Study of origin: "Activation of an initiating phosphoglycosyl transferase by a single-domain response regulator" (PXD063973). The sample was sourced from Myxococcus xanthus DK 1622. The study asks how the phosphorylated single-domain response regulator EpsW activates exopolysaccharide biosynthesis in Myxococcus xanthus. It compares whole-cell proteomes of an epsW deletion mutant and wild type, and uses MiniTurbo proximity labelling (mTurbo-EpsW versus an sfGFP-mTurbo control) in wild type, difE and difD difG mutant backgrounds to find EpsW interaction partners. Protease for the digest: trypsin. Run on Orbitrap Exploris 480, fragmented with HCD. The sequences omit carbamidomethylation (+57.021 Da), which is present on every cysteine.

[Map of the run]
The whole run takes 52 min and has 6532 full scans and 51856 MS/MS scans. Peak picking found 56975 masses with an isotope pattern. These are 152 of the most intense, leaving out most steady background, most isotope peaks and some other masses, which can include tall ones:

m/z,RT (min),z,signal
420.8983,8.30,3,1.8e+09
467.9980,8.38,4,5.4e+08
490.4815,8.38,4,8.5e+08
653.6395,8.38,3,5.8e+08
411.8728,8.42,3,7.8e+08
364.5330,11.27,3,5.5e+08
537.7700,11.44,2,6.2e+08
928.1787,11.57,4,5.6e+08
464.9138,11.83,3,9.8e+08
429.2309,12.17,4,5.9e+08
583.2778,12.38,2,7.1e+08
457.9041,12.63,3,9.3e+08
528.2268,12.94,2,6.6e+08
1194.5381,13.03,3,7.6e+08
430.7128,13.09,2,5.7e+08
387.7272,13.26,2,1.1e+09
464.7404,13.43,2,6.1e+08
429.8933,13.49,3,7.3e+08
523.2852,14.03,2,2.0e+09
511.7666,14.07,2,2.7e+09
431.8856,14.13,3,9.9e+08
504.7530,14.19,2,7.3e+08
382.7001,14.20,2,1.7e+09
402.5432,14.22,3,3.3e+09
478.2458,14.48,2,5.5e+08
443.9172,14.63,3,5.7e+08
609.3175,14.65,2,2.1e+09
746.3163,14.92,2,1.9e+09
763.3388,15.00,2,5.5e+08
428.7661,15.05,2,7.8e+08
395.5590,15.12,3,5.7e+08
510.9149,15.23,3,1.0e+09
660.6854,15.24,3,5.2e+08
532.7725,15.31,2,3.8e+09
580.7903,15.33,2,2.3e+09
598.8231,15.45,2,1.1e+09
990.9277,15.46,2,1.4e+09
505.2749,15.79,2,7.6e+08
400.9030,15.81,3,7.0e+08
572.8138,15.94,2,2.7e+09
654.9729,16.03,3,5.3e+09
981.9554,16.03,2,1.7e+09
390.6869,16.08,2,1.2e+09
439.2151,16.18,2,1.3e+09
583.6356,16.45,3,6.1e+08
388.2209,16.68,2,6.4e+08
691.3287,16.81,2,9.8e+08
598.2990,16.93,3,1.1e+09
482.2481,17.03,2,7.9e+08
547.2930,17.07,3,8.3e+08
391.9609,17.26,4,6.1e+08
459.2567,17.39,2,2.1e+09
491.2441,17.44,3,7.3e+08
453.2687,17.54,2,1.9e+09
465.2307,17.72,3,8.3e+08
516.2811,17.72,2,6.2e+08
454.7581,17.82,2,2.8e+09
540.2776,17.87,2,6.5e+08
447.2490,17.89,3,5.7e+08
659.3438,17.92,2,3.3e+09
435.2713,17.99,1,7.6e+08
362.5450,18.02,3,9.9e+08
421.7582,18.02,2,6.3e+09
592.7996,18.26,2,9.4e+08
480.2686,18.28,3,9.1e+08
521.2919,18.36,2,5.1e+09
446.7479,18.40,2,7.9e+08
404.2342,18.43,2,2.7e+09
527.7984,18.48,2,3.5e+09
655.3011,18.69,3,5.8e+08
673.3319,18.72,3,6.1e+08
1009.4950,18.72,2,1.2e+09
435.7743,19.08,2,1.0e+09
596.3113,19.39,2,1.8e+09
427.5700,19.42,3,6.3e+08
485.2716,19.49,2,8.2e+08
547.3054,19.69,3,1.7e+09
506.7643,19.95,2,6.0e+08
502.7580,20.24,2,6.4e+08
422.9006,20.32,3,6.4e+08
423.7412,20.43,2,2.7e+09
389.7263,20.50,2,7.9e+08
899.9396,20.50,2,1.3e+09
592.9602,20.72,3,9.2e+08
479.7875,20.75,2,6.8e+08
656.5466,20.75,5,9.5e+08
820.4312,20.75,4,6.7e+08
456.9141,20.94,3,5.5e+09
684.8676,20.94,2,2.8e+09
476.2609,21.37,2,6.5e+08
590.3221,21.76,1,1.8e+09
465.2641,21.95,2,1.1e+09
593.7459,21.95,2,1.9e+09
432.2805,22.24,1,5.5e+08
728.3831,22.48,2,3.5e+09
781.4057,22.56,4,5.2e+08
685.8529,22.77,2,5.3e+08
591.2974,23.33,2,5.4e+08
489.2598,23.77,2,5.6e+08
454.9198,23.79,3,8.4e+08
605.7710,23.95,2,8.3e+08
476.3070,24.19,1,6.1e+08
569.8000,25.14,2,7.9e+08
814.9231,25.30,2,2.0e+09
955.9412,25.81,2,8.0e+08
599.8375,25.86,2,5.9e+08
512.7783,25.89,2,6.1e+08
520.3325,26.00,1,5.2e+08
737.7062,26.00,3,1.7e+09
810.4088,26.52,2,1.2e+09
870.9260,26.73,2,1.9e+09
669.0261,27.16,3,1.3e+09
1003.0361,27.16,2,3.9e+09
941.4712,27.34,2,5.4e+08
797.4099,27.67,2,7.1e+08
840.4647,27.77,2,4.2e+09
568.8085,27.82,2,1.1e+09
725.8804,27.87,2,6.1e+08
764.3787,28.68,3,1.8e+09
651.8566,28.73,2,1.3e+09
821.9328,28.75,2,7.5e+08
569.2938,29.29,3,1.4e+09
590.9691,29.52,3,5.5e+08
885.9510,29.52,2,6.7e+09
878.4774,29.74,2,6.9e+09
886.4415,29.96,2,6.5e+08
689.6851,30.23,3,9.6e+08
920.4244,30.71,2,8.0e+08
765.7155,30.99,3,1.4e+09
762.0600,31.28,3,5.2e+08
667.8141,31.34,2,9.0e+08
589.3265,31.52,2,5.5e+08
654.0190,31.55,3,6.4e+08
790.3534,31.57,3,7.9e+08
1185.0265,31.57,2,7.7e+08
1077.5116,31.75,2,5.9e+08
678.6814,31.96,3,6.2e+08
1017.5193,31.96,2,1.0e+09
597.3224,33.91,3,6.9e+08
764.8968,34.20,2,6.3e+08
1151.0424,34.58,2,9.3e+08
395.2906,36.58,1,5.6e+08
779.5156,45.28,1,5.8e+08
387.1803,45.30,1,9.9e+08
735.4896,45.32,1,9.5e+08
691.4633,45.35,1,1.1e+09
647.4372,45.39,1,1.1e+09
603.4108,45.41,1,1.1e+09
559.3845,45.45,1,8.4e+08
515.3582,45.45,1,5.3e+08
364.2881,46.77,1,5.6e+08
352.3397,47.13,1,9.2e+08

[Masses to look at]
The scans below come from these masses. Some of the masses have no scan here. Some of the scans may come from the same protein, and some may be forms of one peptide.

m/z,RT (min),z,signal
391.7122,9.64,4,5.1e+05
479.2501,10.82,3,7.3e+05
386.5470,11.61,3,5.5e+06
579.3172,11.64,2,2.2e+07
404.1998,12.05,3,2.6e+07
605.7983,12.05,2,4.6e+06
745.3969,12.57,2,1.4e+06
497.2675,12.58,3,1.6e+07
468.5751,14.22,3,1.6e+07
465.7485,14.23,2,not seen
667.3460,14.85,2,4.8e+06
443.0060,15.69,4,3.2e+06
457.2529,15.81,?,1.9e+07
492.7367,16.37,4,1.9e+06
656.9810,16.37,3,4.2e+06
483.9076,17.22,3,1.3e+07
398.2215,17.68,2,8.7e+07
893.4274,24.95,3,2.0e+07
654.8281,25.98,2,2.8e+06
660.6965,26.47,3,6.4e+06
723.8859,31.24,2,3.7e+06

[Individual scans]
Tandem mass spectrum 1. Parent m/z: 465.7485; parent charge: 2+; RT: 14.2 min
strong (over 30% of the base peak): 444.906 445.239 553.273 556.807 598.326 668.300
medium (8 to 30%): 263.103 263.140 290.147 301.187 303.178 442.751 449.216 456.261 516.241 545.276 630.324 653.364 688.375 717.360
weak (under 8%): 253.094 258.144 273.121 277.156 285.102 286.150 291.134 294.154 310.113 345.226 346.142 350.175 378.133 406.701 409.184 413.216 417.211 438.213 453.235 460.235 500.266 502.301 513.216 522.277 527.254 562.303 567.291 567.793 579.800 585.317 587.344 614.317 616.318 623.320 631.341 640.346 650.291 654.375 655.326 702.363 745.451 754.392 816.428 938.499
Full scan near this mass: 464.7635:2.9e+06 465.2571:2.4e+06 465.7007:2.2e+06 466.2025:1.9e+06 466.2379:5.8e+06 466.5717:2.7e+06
Top hit: EGLENLQK
Probability: 90%
Protein: FHA domain/tetratricopeptide repeat protein (MXAN_2520, Q1D9D4)
Fragment ions:
y5+	631.341
y2-NH3+	258.144
y4+	502.301
y5-NH3+	614.317

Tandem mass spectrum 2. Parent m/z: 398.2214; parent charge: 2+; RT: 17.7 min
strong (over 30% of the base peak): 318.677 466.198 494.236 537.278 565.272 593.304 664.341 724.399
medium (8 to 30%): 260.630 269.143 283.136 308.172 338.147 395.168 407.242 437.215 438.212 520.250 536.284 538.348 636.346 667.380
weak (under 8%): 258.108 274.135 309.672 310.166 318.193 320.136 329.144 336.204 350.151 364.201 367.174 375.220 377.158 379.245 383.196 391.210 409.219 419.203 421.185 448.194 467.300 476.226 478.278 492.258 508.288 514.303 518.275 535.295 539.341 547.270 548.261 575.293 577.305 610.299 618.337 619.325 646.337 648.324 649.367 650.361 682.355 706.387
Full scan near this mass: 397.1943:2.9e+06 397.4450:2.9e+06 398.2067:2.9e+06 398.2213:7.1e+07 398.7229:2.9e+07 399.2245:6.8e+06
Top hit: unknown

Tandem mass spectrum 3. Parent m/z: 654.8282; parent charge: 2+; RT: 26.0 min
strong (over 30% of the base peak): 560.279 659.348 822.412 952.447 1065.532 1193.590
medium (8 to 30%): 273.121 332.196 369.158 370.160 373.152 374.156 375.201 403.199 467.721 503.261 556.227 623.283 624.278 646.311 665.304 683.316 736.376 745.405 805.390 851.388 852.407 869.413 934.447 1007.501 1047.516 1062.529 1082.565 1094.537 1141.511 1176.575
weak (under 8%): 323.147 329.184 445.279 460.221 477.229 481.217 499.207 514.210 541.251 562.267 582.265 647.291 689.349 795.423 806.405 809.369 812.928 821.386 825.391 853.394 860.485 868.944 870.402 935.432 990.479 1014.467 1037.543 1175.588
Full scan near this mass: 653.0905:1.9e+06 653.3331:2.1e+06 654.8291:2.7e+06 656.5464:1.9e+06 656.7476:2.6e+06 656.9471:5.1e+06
Top hit: KAEMYLSELQP
Probability: 99%
Protein: FHA domain/tetratricopeptide repeat protein (MXAN_2520, Q1D9D4)
Fragment ions:
b8+	952.447
b9+	1065.532
b10+	1193.590
b6+	736.376
b5+	623.283
b8-H2O+	934.447
b8-H2O++	467.721
b7-H2O++	403.199
b7-H2O+	805.390
b9-H2O+	1047.516
precursor-NH3++	646.311
b10-NH3+	1176.575
a9+	1037.543
b8-NH3+	935.432
b3+	329.184
b4+	460.221
b10-H2O+	1175.588
Likely also present: NAHSATTWSGQYVGGAEAR/3 at m/z 654.97, with b3+ 323.147, y3+ 375.201, b5+ 481.217, y5+ 503.261, y6+ 560.279, b6+ 582.265, y7+ 659.348, b7+ 683.316, y8+ 822.412, b11+ 1141.511

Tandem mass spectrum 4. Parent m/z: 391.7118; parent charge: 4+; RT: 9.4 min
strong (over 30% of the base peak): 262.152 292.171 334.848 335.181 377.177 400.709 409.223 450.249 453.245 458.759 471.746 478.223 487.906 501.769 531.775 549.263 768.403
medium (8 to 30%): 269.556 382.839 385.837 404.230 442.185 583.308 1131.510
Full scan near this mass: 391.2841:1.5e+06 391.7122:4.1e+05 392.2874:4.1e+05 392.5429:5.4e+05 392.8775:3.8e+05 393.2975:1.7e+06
Top hit: KKPYYHVVATDSR
Probability: 99%
Protein: Small ribosomal subunit protein bS16 (rpsP, Q1D6I5)
Fragment ions:
y2+	262.152
b6++	409.223
y3+	377.177
y5+	549.263
b7++	458.759
b6-NH3++	400.709
y4+	478.223
b7-NH3++	450.249

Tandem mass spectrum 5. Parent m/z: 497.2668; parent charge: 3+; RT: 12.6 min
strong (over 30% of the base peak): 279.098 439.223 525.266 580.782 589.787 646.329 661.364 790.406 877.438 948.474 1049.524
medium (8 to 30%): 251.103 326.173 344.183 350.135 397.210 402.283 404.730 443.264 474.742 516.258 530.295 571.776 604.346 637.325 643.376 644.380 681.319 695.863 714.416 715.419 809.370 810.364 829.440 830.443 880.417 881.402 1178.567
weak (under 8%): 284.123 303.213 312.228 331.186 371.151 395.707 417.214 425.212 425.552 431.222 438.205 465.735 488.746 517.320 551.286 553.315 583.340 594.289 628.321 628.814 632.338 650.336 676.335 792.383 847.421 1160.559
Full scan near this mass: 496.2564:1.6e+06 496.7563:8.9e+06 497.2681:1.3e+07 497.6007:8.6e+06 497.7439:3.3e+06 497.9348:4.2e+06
Top hit: VVIETASEGSDVKR
Probability: 99%
Protein: FHA domain/tetratricopeptide repeat protein (MXAN_2520, Q1D9D4)
Fragment ions:
y12++	646.329
y10++	525.266
y8+	877.438
y11++	589.787
y6+	661.364
y10+	1049.524
y11-H2O++	580.782
y7+	790.406
y9+	948.474
y8++	439.223
y9++	474.742
y12-H2O++	637.325
y13++	695.863
y11+	1178.567
internal-IET	344.183
y10-H2O++	516.258
y3+	402.283
y5+	604.346
internal-IET-H2O	326.173
y6++	331.186
b3+	312.228
y2+	303.213
y7++	395.707
y12+++	431.222
y9-H2O++	465.735
y11-H2O+	1160.559
Likely also present: YDAISPQAK/2 at m/z 496.76, with b2+ 279.098, b3+ 350.135, y4+ 443.264, y5+ 530.295, y6+ 643.376, y7+ 714.416, y8+ 829.440

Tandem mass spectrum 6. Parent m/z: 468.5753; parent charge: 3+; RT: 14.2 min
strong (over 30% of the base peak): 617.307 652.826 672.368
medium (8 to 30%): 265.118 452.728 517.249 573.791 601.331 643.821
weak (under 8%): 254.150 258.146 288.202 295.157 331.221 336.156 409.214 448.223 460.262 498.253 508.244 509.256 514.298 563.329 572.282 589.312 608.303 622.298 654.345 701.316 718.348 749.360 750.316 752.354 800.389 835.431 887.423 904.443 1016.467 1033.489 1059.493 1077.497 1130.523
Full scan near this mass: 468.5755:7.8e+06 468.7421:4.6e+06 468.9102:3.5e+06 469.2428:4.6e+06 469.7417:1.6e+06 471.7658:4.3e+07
Top hit: VASIESVEEERR
Probability: 99%
Protein: FHA domain/tetratricopeptide repeat protein (MXAN_2520, Q1D9D4)
Fragment ions:
y10++	617.307
y11++	652.826
y8++	517.249
y7++	452.728
y9++	573.791
y11-H2O++	643.821
y2+	331.221
y8-H2O++	508.244
y10-H2O++	608.303
y8-NH3+	1016.467
y5-NH3+	701.316
y7-NH3+	887.423
b3+	258.146
y3+	460.262
y7+	904.443
y6++	409.214
y4-NH3+	572.282
y5+	718.348
y4++	295.157
y6-NH3+	800.389
y8+	1033.489
Likely also present: TYASPELR/2 at m/z 468.74, with b2+ 265.118, y2+ 288.202, b3+ 336.156, y4+ 514.298, y5+ 601.331, y6+ 672.368, y7+ 835.431

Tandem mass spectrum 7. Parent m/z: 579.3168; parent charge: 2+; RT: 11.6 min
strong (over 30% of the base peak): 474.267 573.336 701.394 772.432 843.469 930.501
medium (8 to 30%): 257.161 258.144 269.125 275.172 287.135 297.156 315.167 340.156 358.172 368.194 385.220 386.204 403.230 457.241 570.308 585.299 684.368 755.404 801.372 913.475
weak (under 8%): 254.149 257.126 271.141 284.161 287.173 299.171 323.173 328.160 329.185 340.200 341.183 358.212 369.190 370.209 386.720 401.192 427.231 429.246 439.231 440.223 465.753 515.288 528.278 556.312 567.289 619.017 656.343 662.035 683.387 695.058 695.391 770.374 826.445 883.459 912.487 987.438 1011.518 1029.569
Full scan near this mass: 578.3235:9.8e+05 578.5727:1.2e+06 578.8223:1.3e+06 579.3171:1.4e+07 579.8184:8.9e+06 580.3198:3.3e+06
Top hit: AREGLENLQK
Probability: 90%
Protein: FHA domain/tetratricopeptide repeat protein (MXAN_2520, Q1D9D4)
Fragment ions:
y8+	930.501
y8-NH3++	457.241
y2-NH3+	258.144
y2+	275.172
b3-NH3+	340.156
precursor-H2O++	570.308
y8-NH3+	913.475
y2-H2O+	257.161
b6+	656.343
y8++	465.753
y8-H2O+	912.487
b8+	883.459
b9+	1011.518
b7+	770.374

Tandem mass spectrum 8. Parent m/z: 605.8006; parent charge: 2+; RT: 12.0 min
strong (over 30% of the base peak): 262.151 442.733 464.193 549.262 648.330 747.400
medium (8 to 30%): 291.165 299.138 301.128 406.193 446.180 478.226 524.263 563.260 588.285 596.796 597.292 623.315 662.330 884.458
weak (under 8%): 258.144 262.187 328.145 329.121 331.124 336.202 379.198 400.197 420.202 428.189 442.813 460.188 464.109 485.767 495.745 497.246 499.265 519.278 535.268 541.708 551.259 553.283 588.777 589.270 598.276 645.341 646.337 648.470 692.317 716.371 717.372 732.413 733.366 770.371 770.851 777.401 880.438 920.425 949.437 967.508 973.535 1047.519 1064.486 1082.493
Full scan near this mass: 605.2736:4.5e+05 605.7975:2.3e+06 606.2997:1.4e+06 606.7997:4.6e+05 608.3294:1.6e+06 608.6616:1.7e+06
Relative to scan 4, this peptide measures about 353.23 Da lighter. The peaks in common include that scan's y2+, y4+ and y5+.
Top hit: YYHVVATDSR
Probability: 90%
Protein: Small ribosomal subunit protein bS16 (rpsP, Q1D6I5)
Fragment ions:
y6+	648.330
y2+	262.151
y8++	442.733
b3+	464.193
y7+	747.400
y5+	549.262
y8+	884.458
b4+	563.260
a2+	299.138
y9++	524.263
b3-H2O+	446.180
y4+	478.226
internal-YH	301.128
b5+	662.330
precursor-H2O++	596.796
a4+	535.268
internal-YHV	400.197
b8+	949.437
b6+	733.366
internal-HVV	336.202
y9+	1047.519
internal-YHVV	499.265

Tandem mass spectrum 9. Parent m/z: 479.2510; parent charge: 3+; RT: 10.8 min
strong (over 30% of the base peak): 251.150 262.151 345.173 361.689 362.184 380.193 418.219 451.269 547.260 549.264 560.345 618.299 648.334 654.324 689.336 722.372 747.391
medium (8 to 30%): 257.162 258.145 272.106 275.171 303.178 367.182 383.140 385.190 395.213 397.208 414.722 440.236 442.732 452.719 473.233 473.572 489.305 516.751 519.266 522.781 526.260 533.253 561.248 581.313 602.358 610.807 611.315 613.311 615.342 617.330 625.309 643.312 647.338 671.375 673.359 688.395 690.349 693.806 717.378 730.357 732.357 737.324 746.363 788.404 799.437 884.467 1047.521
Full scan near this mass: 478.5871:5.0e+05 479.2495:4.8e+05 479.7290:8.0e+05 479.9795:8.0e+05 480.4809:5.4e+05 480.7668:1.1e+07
Against scan 4, this peptide measures about 128.09 Da lighter. The peaks in common include that scan's y2+ and y5+. Shifted by that mass, divided by the ion's charge: that scan's b6++ to 345.173 (b5++ here).
Top hit: KPYYHVVATDSR
Probability: 99%
Protein: Small ribosomal subunit protein bS16 (rpsP, Q1D6I5)
Fragment ions:
y2+	262.151
y6+	648.334
y5+	549.264
b5+	689.336
y11++	654.324
b5++	345.173
y7+	747.391
precursor-NH3+++	473.572
y8+	884.467
y9+	1047.521
y8++	442.732
internal-PYYH	561.248
b6+	788.404
Likely also present: RFNEAQQATIQK/3 at m/z 478.59, with y2+ 275.171, b3+ 418.219, y4+ 489.305, b4+ 547.260, b5+ 618.299, y6+ 688.395

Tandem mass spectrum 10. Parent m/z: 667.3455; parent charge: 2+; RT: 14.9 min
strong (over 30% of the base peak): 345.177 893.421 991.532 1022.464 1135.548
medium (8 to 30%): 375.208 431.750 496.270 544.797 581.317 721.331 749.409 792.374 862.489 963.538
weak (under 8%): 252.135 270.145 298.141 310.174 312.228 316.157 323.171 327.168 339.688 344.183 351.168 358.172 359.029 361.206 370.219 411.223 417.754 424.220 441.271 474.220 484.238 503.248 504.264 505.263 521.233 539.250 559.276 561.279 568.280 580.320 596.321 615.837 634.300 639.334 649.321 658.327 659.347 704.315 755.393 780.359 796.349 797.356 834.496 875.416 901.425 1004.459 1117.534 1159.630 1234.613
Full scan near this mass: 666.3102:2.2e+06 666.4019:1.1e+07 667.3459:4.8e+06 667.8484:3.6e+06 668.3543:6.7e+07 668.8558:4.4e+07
Against scan 5, the neutral mass is about 156.10 Da lighter. The peaks in common include scan 5's b3+. Moved by the same mass: that scan's y6+ to 505.263 (y5+ here), y7+ to 634.300 (y6+ here), y8+ to 721.331 (y7+ here), y9+ to 792.374 (y8+ here), y10+ to 893.421 (y9+ here).
Top hit: VVIETASEGSDVK
Probability: 99%
Protein: FHA domain/tetratricopeptide repeat protein (MXAN_2520, Q1D9D4)
Fragment ions:
y11+	1135.548
y9+	893.421
y10+	1022.464
y8+	792.374
y7+	721.331
b3+	312.228
y10-H2O+	1004.459
y5+	505.263
y11-H2O++	559.276
y6+	634.300
y11-H2O+	1117.534
y3+	361.206
y12+	1234.613
y3-NH3+	344.183
y9-H2O+	875.416
y11++	568.280
b4+	441.271
y7-NH3+	704.315

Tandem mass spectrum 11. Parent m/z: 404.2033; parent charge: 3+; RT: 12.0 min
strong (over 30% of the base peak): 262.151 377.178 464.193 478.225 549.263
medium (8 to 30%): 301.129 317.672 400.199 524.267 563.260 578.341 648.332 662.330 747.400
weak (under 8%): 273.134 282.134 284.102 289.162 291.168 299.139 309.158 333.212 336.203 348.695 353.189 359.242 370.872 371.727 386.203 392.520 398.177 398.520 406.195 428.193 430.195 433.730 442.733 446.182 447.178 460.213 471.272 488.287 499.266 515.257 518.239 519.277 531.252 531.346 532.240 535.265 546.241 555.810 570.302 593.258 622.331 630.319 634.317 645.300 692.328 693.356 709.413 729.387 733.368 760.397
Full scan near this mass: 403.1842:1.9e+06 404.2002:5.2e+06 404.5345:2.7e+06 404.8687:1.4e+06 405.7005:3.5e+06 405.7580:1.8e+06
Same neutral mass as scan 8, at another charge and at about the same time. Shared peaks include that scan's b6+, y2+, y4+, y5+, y6+, y7+, y8++ and y9++.
Top hit: YYHVVATDSR
Probability: 90%
Protein: Small ribosomal subunit protein bS16 (rpsP, Q1D6I5)
Fragment ions:
y2+	262.151
b3+	464.193
y5+	549.263
y4+	478.225
y3+	377.178
internal-YH	301.129
b4+	563.260
y7+	747.400
y6+	648.332
internal-YHV	400.199
b5+	662.330
y9++	524.267
y8++	442.733
a2+	299.139
y6-H2O+	630.319
y5-H2O+	531.252
b6+	733.368
a4+	535.265
internal-YH-CO	273.134
y7-H2O+	729.387
internal-YHVV	499.266
y8-H2O++	433.730
b3-H2O+	446.182
y5-NH3+	532.240
y9-H2O++	515.257
internal-HVV	336.203
b4++	282.134
y4-H2O+	460.213

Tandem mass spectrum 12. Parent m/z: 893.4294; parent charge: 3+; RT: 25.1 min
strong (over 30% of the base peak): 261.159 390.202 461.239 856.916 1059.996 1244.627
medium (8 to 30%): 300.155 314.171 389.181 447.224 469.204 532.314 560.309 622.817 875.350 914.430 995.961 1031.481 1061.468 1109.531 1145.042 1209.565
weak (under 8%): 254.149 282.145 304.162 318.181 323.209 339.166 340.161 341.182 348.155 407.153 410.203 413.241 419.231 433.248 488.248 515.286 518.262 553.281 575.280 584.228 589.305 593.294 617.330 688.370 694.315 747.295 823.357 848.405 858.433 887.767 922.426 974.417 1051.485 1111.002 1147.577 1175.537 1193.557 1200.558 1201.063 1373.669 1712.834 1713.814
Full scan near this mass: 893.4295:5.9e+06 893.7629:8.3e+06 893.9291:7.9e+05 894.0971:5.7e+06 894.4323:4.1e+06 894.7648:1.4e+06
Top hit: FIEAVGAYDPNQEPPKVEFNEER
Probability: 99%
Protein: Small ribosomal subunit protein bS16 (rpsP, Q1D6I5)
Fragment ions:
y18++	1059.996
y14++	856.916
y10+	1244.627
b4+	461.239
b2+	261.159
b3+	390.202
y19++	1109.531
y16++	995.961
y21++	1209.565
y20++	1145.042
y15++	914.430
y17++	1031.481
y10++	622.817
internal-PNQE	469.204
b5+	560.309
internal-EAV	300.155
a5+	532.314
internal-IEA	314.171
y14+	1712.834
y2+	304.162
y11+	1373.669
y18-NH3++	1051.485
y6+	823.357
y14-NH3++	848.405
y7+	922.426
y21-H2O++ iso1	1201.063
internal-PNQ	340.161
y5+	694.315
y9+	1147.577
internal-EAV-H2O	282.145
a4+	433.248
b6+	617.330
internal-GAYD	407.153
b7+	688.370
y21-H2O++	1200.558
internal-IEAV	413.241
internal-PPK	323.209

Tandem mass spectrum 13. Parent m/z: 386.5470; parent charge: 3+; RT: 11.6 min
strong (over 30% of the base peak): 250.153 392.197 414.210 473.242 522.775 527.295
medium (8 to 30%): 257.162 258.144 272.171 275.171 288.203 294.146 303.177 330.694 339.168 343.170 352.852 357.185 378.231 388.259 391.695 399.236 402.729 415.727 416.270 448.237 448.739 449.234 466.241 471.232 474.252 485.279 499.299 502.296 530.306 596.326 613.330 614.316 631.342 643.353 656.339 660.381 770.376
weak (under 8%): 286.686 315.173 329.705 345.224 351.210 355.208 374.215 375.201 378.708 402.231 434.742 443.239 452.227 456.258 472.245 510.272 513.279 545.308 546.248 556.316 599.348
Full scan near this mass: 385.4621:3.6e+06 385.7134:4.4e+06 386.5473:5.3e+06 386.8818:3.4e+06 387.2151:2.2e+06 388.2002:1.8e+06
The same neutral mass as scan 7, in a different charge state and at about the same time. Shared peaks include scan 7's b6+, b7+ and y2+.
Top hit: AREGLENLQK
Probability: 99%
Protein: FHA domain/tetratricopeptide repeat protein (MXAN_2520, Q1D9D4)
Fragment ions:
b4+	414.210
b5+	527.295
y4+	502.296
y2-NH3+	258.144
a5+	499.299
y5+	631.342
y3+	388.259
y5-H2O+	613.330
b6+	656.339
y5-NH3+	614.316
y2+	275.171
y2-H2O+	257.162
b7+	770.376
y4-NH3+	485.279
b3+	357.185
internal-REG	343.170
internal-REGL	456.258
b5-NH3+	510.272

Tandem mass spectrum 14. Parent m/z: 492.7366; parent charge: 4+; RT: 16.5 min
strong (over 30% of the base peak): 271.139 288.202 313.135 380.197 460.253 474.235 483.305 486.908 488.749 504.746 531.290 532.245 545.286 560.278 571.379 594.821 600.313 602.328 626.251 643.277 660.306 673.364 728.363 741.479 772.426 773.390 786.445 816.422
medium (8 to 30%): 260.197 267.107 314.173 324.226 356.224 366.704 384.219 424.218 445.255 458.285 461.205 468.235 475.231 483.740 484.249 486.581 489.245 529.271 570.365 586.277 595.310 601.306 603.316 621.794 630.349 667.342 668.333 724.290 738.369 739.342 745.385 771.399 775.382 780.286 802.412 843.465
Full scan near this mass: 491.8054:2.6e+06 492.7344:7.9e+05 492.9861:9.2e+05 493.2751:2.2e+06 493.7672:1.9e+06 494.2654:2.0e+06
Top hit: NKDCDFVLEDQSVSRR
Probability: 90%
Protein: FHA domain/tetratricopeptide repeat protein (MXAN_2520, Q1D9D4)
Fragment ions:
y9++	545.286
y8++	488.749
y10++	594.821
y12+++	484.249
y6++	366.704
b6+	780.286
y7++	424.218
Likely also present: AAAGIAAGDLR/2 at m/z 493.28, with b4+ 271.139, y2+ 288.202, y4+ 460.253, y5+ 531.290, y6+ 602.328, y9+ 843.465

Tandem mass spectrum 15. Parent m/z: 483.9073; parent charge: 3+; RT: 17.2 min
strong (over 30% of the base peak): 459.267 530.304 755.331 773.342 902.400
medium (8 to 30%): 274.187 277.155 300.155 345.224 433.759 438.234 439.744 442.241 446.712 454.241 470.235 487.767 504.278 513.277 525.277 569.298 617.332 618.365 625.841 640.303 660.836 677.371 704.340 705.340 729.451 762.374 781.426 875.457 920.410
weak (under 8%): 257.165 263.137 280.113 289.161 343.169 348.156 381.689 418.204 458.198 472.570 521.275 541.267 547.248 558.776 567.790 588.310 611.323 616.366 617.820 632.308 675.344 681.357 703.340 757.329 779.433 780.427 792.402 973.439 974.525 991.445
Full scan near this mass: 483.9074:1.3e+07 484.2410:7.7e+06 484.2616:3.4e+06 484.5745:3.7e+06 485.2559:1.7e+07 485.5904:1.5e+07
Top hit: ESVRADDFANAVR
Probability: 99%
Protein: FHA domain/tetratricopeptide repeat protein (MXAN_2520, Q1D9D4)
Fragment ions:
y4+	459.267
b7-H2O+	755.331
y5+	530.304
b7+	773.342
b8-H2O+	902.400
y3+	345.224
y4-NH3+	442.241
b8+	920.410
y2+	274.187
b4-H2O+	454.241
y5-NH3+	513.277
b6-H2O+	640.303
y12++	660.836
y6+	677.371
b5-H2O+	525.277
b9-H2O+	973.439
internal-RADD	458.198
y10-H2O++	558.776
b9+	991.445
y7+	792.402
y10++	567.790
Likely also present: AQIYVLSKEEGGR/3 at m/z 483.93, with y3+ 289.161, y4+ 418.204, y5+ 547.248, y6+ 675.344, y7+ 762.374, y8+ 875.457, y9+ 974.525

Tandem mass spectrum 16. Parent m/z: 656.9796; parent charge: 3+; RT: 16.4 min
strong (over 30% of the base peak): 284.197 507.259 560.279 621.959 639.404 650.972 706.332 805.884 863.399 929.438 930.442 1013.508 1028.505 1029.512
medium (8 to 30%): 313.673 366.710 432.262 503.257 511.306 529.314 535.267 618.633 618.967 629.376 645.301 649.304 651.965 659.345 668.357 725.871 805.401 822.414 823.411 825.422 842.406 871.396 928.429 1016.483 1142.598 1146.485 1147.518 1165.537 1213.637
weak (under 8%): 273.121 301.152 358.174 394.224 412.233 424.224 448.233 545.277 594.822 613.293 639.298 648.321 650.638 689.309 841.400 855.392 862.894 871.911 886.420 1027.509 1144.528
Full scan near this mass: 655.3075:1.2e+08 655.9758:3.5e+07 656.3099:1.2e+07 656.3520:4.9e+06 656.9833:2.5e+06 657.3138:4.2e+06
Top hit: NKDCDFVLEDQSVSRR at M+1
Probability: 99%
Protein: FHA domain/tetratricopeptide repeat protein (MXAN_2520, Q1D9D4)
Fragment ions:
y14++	863.399
y13++	805.884
precursor-NH3+++	650.972
y11-H2O++	659.345
y11++	668.357
y15+++ iso1	618.967
y6++	366.710
y15+++	618.633
y12++	725.871
y7++	424.224
precursor-H2O+++	650.638
b3+	358.174
y10++	594.822

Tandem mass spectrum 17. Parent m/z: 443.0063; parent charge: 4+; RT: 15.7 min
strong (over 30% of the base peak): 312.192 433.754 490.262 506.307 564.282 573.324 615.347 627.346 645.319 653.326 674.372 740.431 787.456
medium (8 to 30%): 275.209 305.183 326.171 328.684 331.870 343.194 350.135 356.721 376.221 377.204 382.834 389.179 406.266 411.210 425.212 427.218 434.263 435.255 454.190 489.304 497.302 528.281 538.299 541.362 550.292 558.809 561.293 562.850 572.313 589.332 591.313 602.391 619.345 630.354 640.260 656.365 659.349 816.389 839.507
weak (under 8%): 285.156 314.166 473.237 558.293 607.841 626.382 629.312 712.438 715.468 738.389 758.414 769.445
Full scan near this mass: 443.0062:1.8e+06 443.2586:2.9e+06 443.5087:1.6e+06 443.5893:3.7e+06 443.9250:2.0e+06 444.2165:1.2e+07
Top hit: KLDSNSLEAAAKPLRR
Probability: 90%
Protein: FHA domain/tetratricopeptide repeat protein (MXAN_2520, Q1D9D4)
Fragment ions:
y9++	506.307
b6+	645.319
y9-H2O++	497.302
y7++	406.266
b4-NH3+	427.218
y10++	562.850
y4+	541.362
b5+	558.293
b7+	758.414
Likely also present: VLREELVNAASK/3 at m/z 443.59, with y3+ 305.183, y4+ 376.221, y5+ 490.262, y6+ 589.332, b5+ 627.346, b6+ 740.431, b7+ 839.507

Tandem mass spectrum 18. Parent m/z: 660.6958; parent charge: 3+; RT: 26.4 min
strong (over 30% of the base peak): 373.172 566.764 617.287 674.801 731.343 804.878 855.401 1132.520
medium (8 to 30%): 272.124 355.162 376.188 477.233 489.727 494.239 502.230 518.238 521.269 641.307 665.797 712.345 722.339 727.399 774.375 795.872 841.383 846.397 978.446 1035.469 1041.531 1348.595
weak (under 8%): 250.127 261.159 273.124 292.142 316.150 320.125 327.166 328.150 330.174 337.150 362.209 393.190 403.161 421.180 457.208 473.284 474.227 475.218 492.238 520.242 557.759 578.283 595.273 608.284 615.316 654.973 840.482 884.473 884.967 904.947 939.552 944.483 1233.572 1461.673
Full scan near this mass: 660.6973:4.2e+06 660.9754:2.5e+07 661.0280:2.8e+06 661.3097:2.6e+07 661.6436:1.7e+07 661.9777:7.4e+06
Top hit: LVGEAEKLVPGIDADNLAR
Probability: 90%
Protein: FHA domain/tetratricopeptide repeat protein (MXAN_2520, Q1D9D4)
Fragment ions:
y10+	1041.531
y10++	521.269
y7+	774.375
b7+	727.399
y6++	330.174
b9+	939.552
y17++ iso1	884.967
b8+	840.482
y9+	944.483
y17++	884.473
y4+	473.284
Likely also present: GDVTFLDTPGHEAFTSMR/3 at m/z 660.98, with b3+ 272.124, b4+ 373.172, y3+ 393.190, y4+ 494.239, b5+ 520.242, y5+ 641.307, y6+ 712.345, y7+ 841.383, y8+ 978.446, y9+ 1035.469, y10+ 1132.520, y11+ 1233.572, y12+ 1348.595, y13+ 1461.673

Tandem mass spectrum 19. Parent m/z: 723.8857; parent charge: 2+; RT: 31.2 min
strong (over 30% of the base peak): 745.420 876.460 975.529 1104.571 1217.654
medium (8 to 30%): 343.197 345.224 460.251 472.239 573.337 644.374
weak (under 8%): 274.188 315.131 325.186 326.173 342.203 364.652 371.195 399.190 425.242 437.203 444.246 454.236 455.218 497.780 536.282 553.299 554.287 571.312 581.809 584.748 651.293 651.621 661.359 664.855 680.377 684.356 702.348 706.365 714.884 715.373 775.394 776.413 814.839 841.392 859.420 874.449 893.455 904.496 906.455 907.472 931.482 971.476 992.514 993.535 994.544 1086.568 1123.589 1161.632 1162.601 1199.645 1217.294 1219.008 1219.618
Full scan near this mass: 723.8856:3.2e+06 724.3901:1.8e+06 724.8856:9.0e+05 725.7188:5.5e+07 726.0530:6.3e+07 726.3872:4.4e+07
Top hit: TQLEVMTALDAVR
Probability: 99%
Protein: FHA domain/tetratricopeptide repeat protein (MXAN_2520, Q1D9D4)
Fragment ions:
y11+	1217.654
y8+	876.460
y10+	1104.571
y9+	975.529
y7+	745.420
b3+	343.197
b4+	472.239
y6+	644.374
y3+	345.224
y5+	573.337
y4+	460.251
b5+	571.312
internal-LEV	342.203
precursor-NH3++	715.373
b5-H2O+	553.299
b3-H2O+	325.186
y10-H2O+	1086.568
y2+	274.188
y11-H2O+	1199.645
b3-NH3+	326.173
b5-NH3+	554.287
precursor-H2O++	714.884
a4+	444.246
b6+	702.348

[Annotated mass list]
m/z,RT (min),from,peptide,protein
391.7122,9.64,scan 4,KKPYYHVVATDSR,rpsP
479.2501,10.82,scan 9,KPYYHVVATDSR,rpsP
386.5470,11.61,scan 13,AREGLENLQK,FHA domain/tetratricopeptide repeat protein (Q1D9D4)
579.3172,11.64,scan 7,AREGLENLQK,FHA domain/tetratricopeptide repeat protein (Q1D9D4)
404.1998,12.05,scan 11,YYHVVATDSR,rpsP
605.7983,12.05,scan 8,YYHVVATDSR,rpsP
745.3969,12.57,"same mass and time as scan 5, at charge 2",VVIETASEGSDVKR,FHA domain/tetratricopeptide repeat protein (Q1D9D4)
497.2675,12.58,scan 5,VVIETASEGSDVKR,FHA domain/tetratricopeptide repeat protein (Q1D9D4)
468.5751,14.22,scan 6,VASIESVEEERR,FHA domain/tetratricopeptide repeat protein (Q1D9D4)
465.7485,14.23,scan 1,EGLENLQK,FHA domain/tetratricopeptide repeat protein (Q1D9D4)
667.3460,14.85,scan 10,VVIETASEGSDVK,FHA domain/tetratricopeptide repeat protein (Q1D9D4)
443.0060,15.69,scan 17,KLDSNSLEAAAKPLRR,FHA domain/tetratricopeptide repeat protein (Q1D9D4)
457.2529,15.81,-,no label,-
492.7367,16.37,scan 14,NKDCDFVLEDQSVSRR,FHA domain/tetratricopeptide repeat protein (Q1D9D4)
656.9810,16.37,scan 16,NKDCDFVLEDQSVSRR at M+1,FHA domain/tetratricopeptide repeat protein (Q1D9D4)
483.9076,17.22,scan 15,ESVRADDFANAVR,FHA domain/tetratricopeptide repeat protein (Q1D9D4)
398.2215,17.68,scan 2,no label,-
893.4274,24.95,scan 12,FIEAVGAYDPNQEPPKVEFNEER,rpsP
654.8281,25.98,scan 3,KAEMYLSELQP,FHA domain/tetratricopeptide repeat protein (Q1D9D4)
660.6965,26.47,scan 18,LVGEAEKLVPGIDADNLAR,FHA domain/tetratricopeptide repeat protein (Q1D9D4)
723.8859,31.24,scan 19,TQLEVMTALDAVR,FHA domain/tetratricopeptide repeat protein (Q1D9D4)

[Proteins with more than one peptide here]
- Scans 1, 3, 5, 6, 7, 10, 13, 14, 15, 16, 17, 18 and 19: 11 peptides of FHA domain/tetratricopeptide repeat protein (MXAN_2520, Q1D9D4). These scans cover residues 78-89, 134-149, 348-379, 383-395, 571-586, 645-654 and 680-704 of its 704 residues.
- Scans 4, 8, 9, 11 and 12: 4 peptides of Small ribosomal subunit protein bS16 (rpsP, Q1D6I5). These scans cover residues 14-26 and 33-55 of its 86 residues.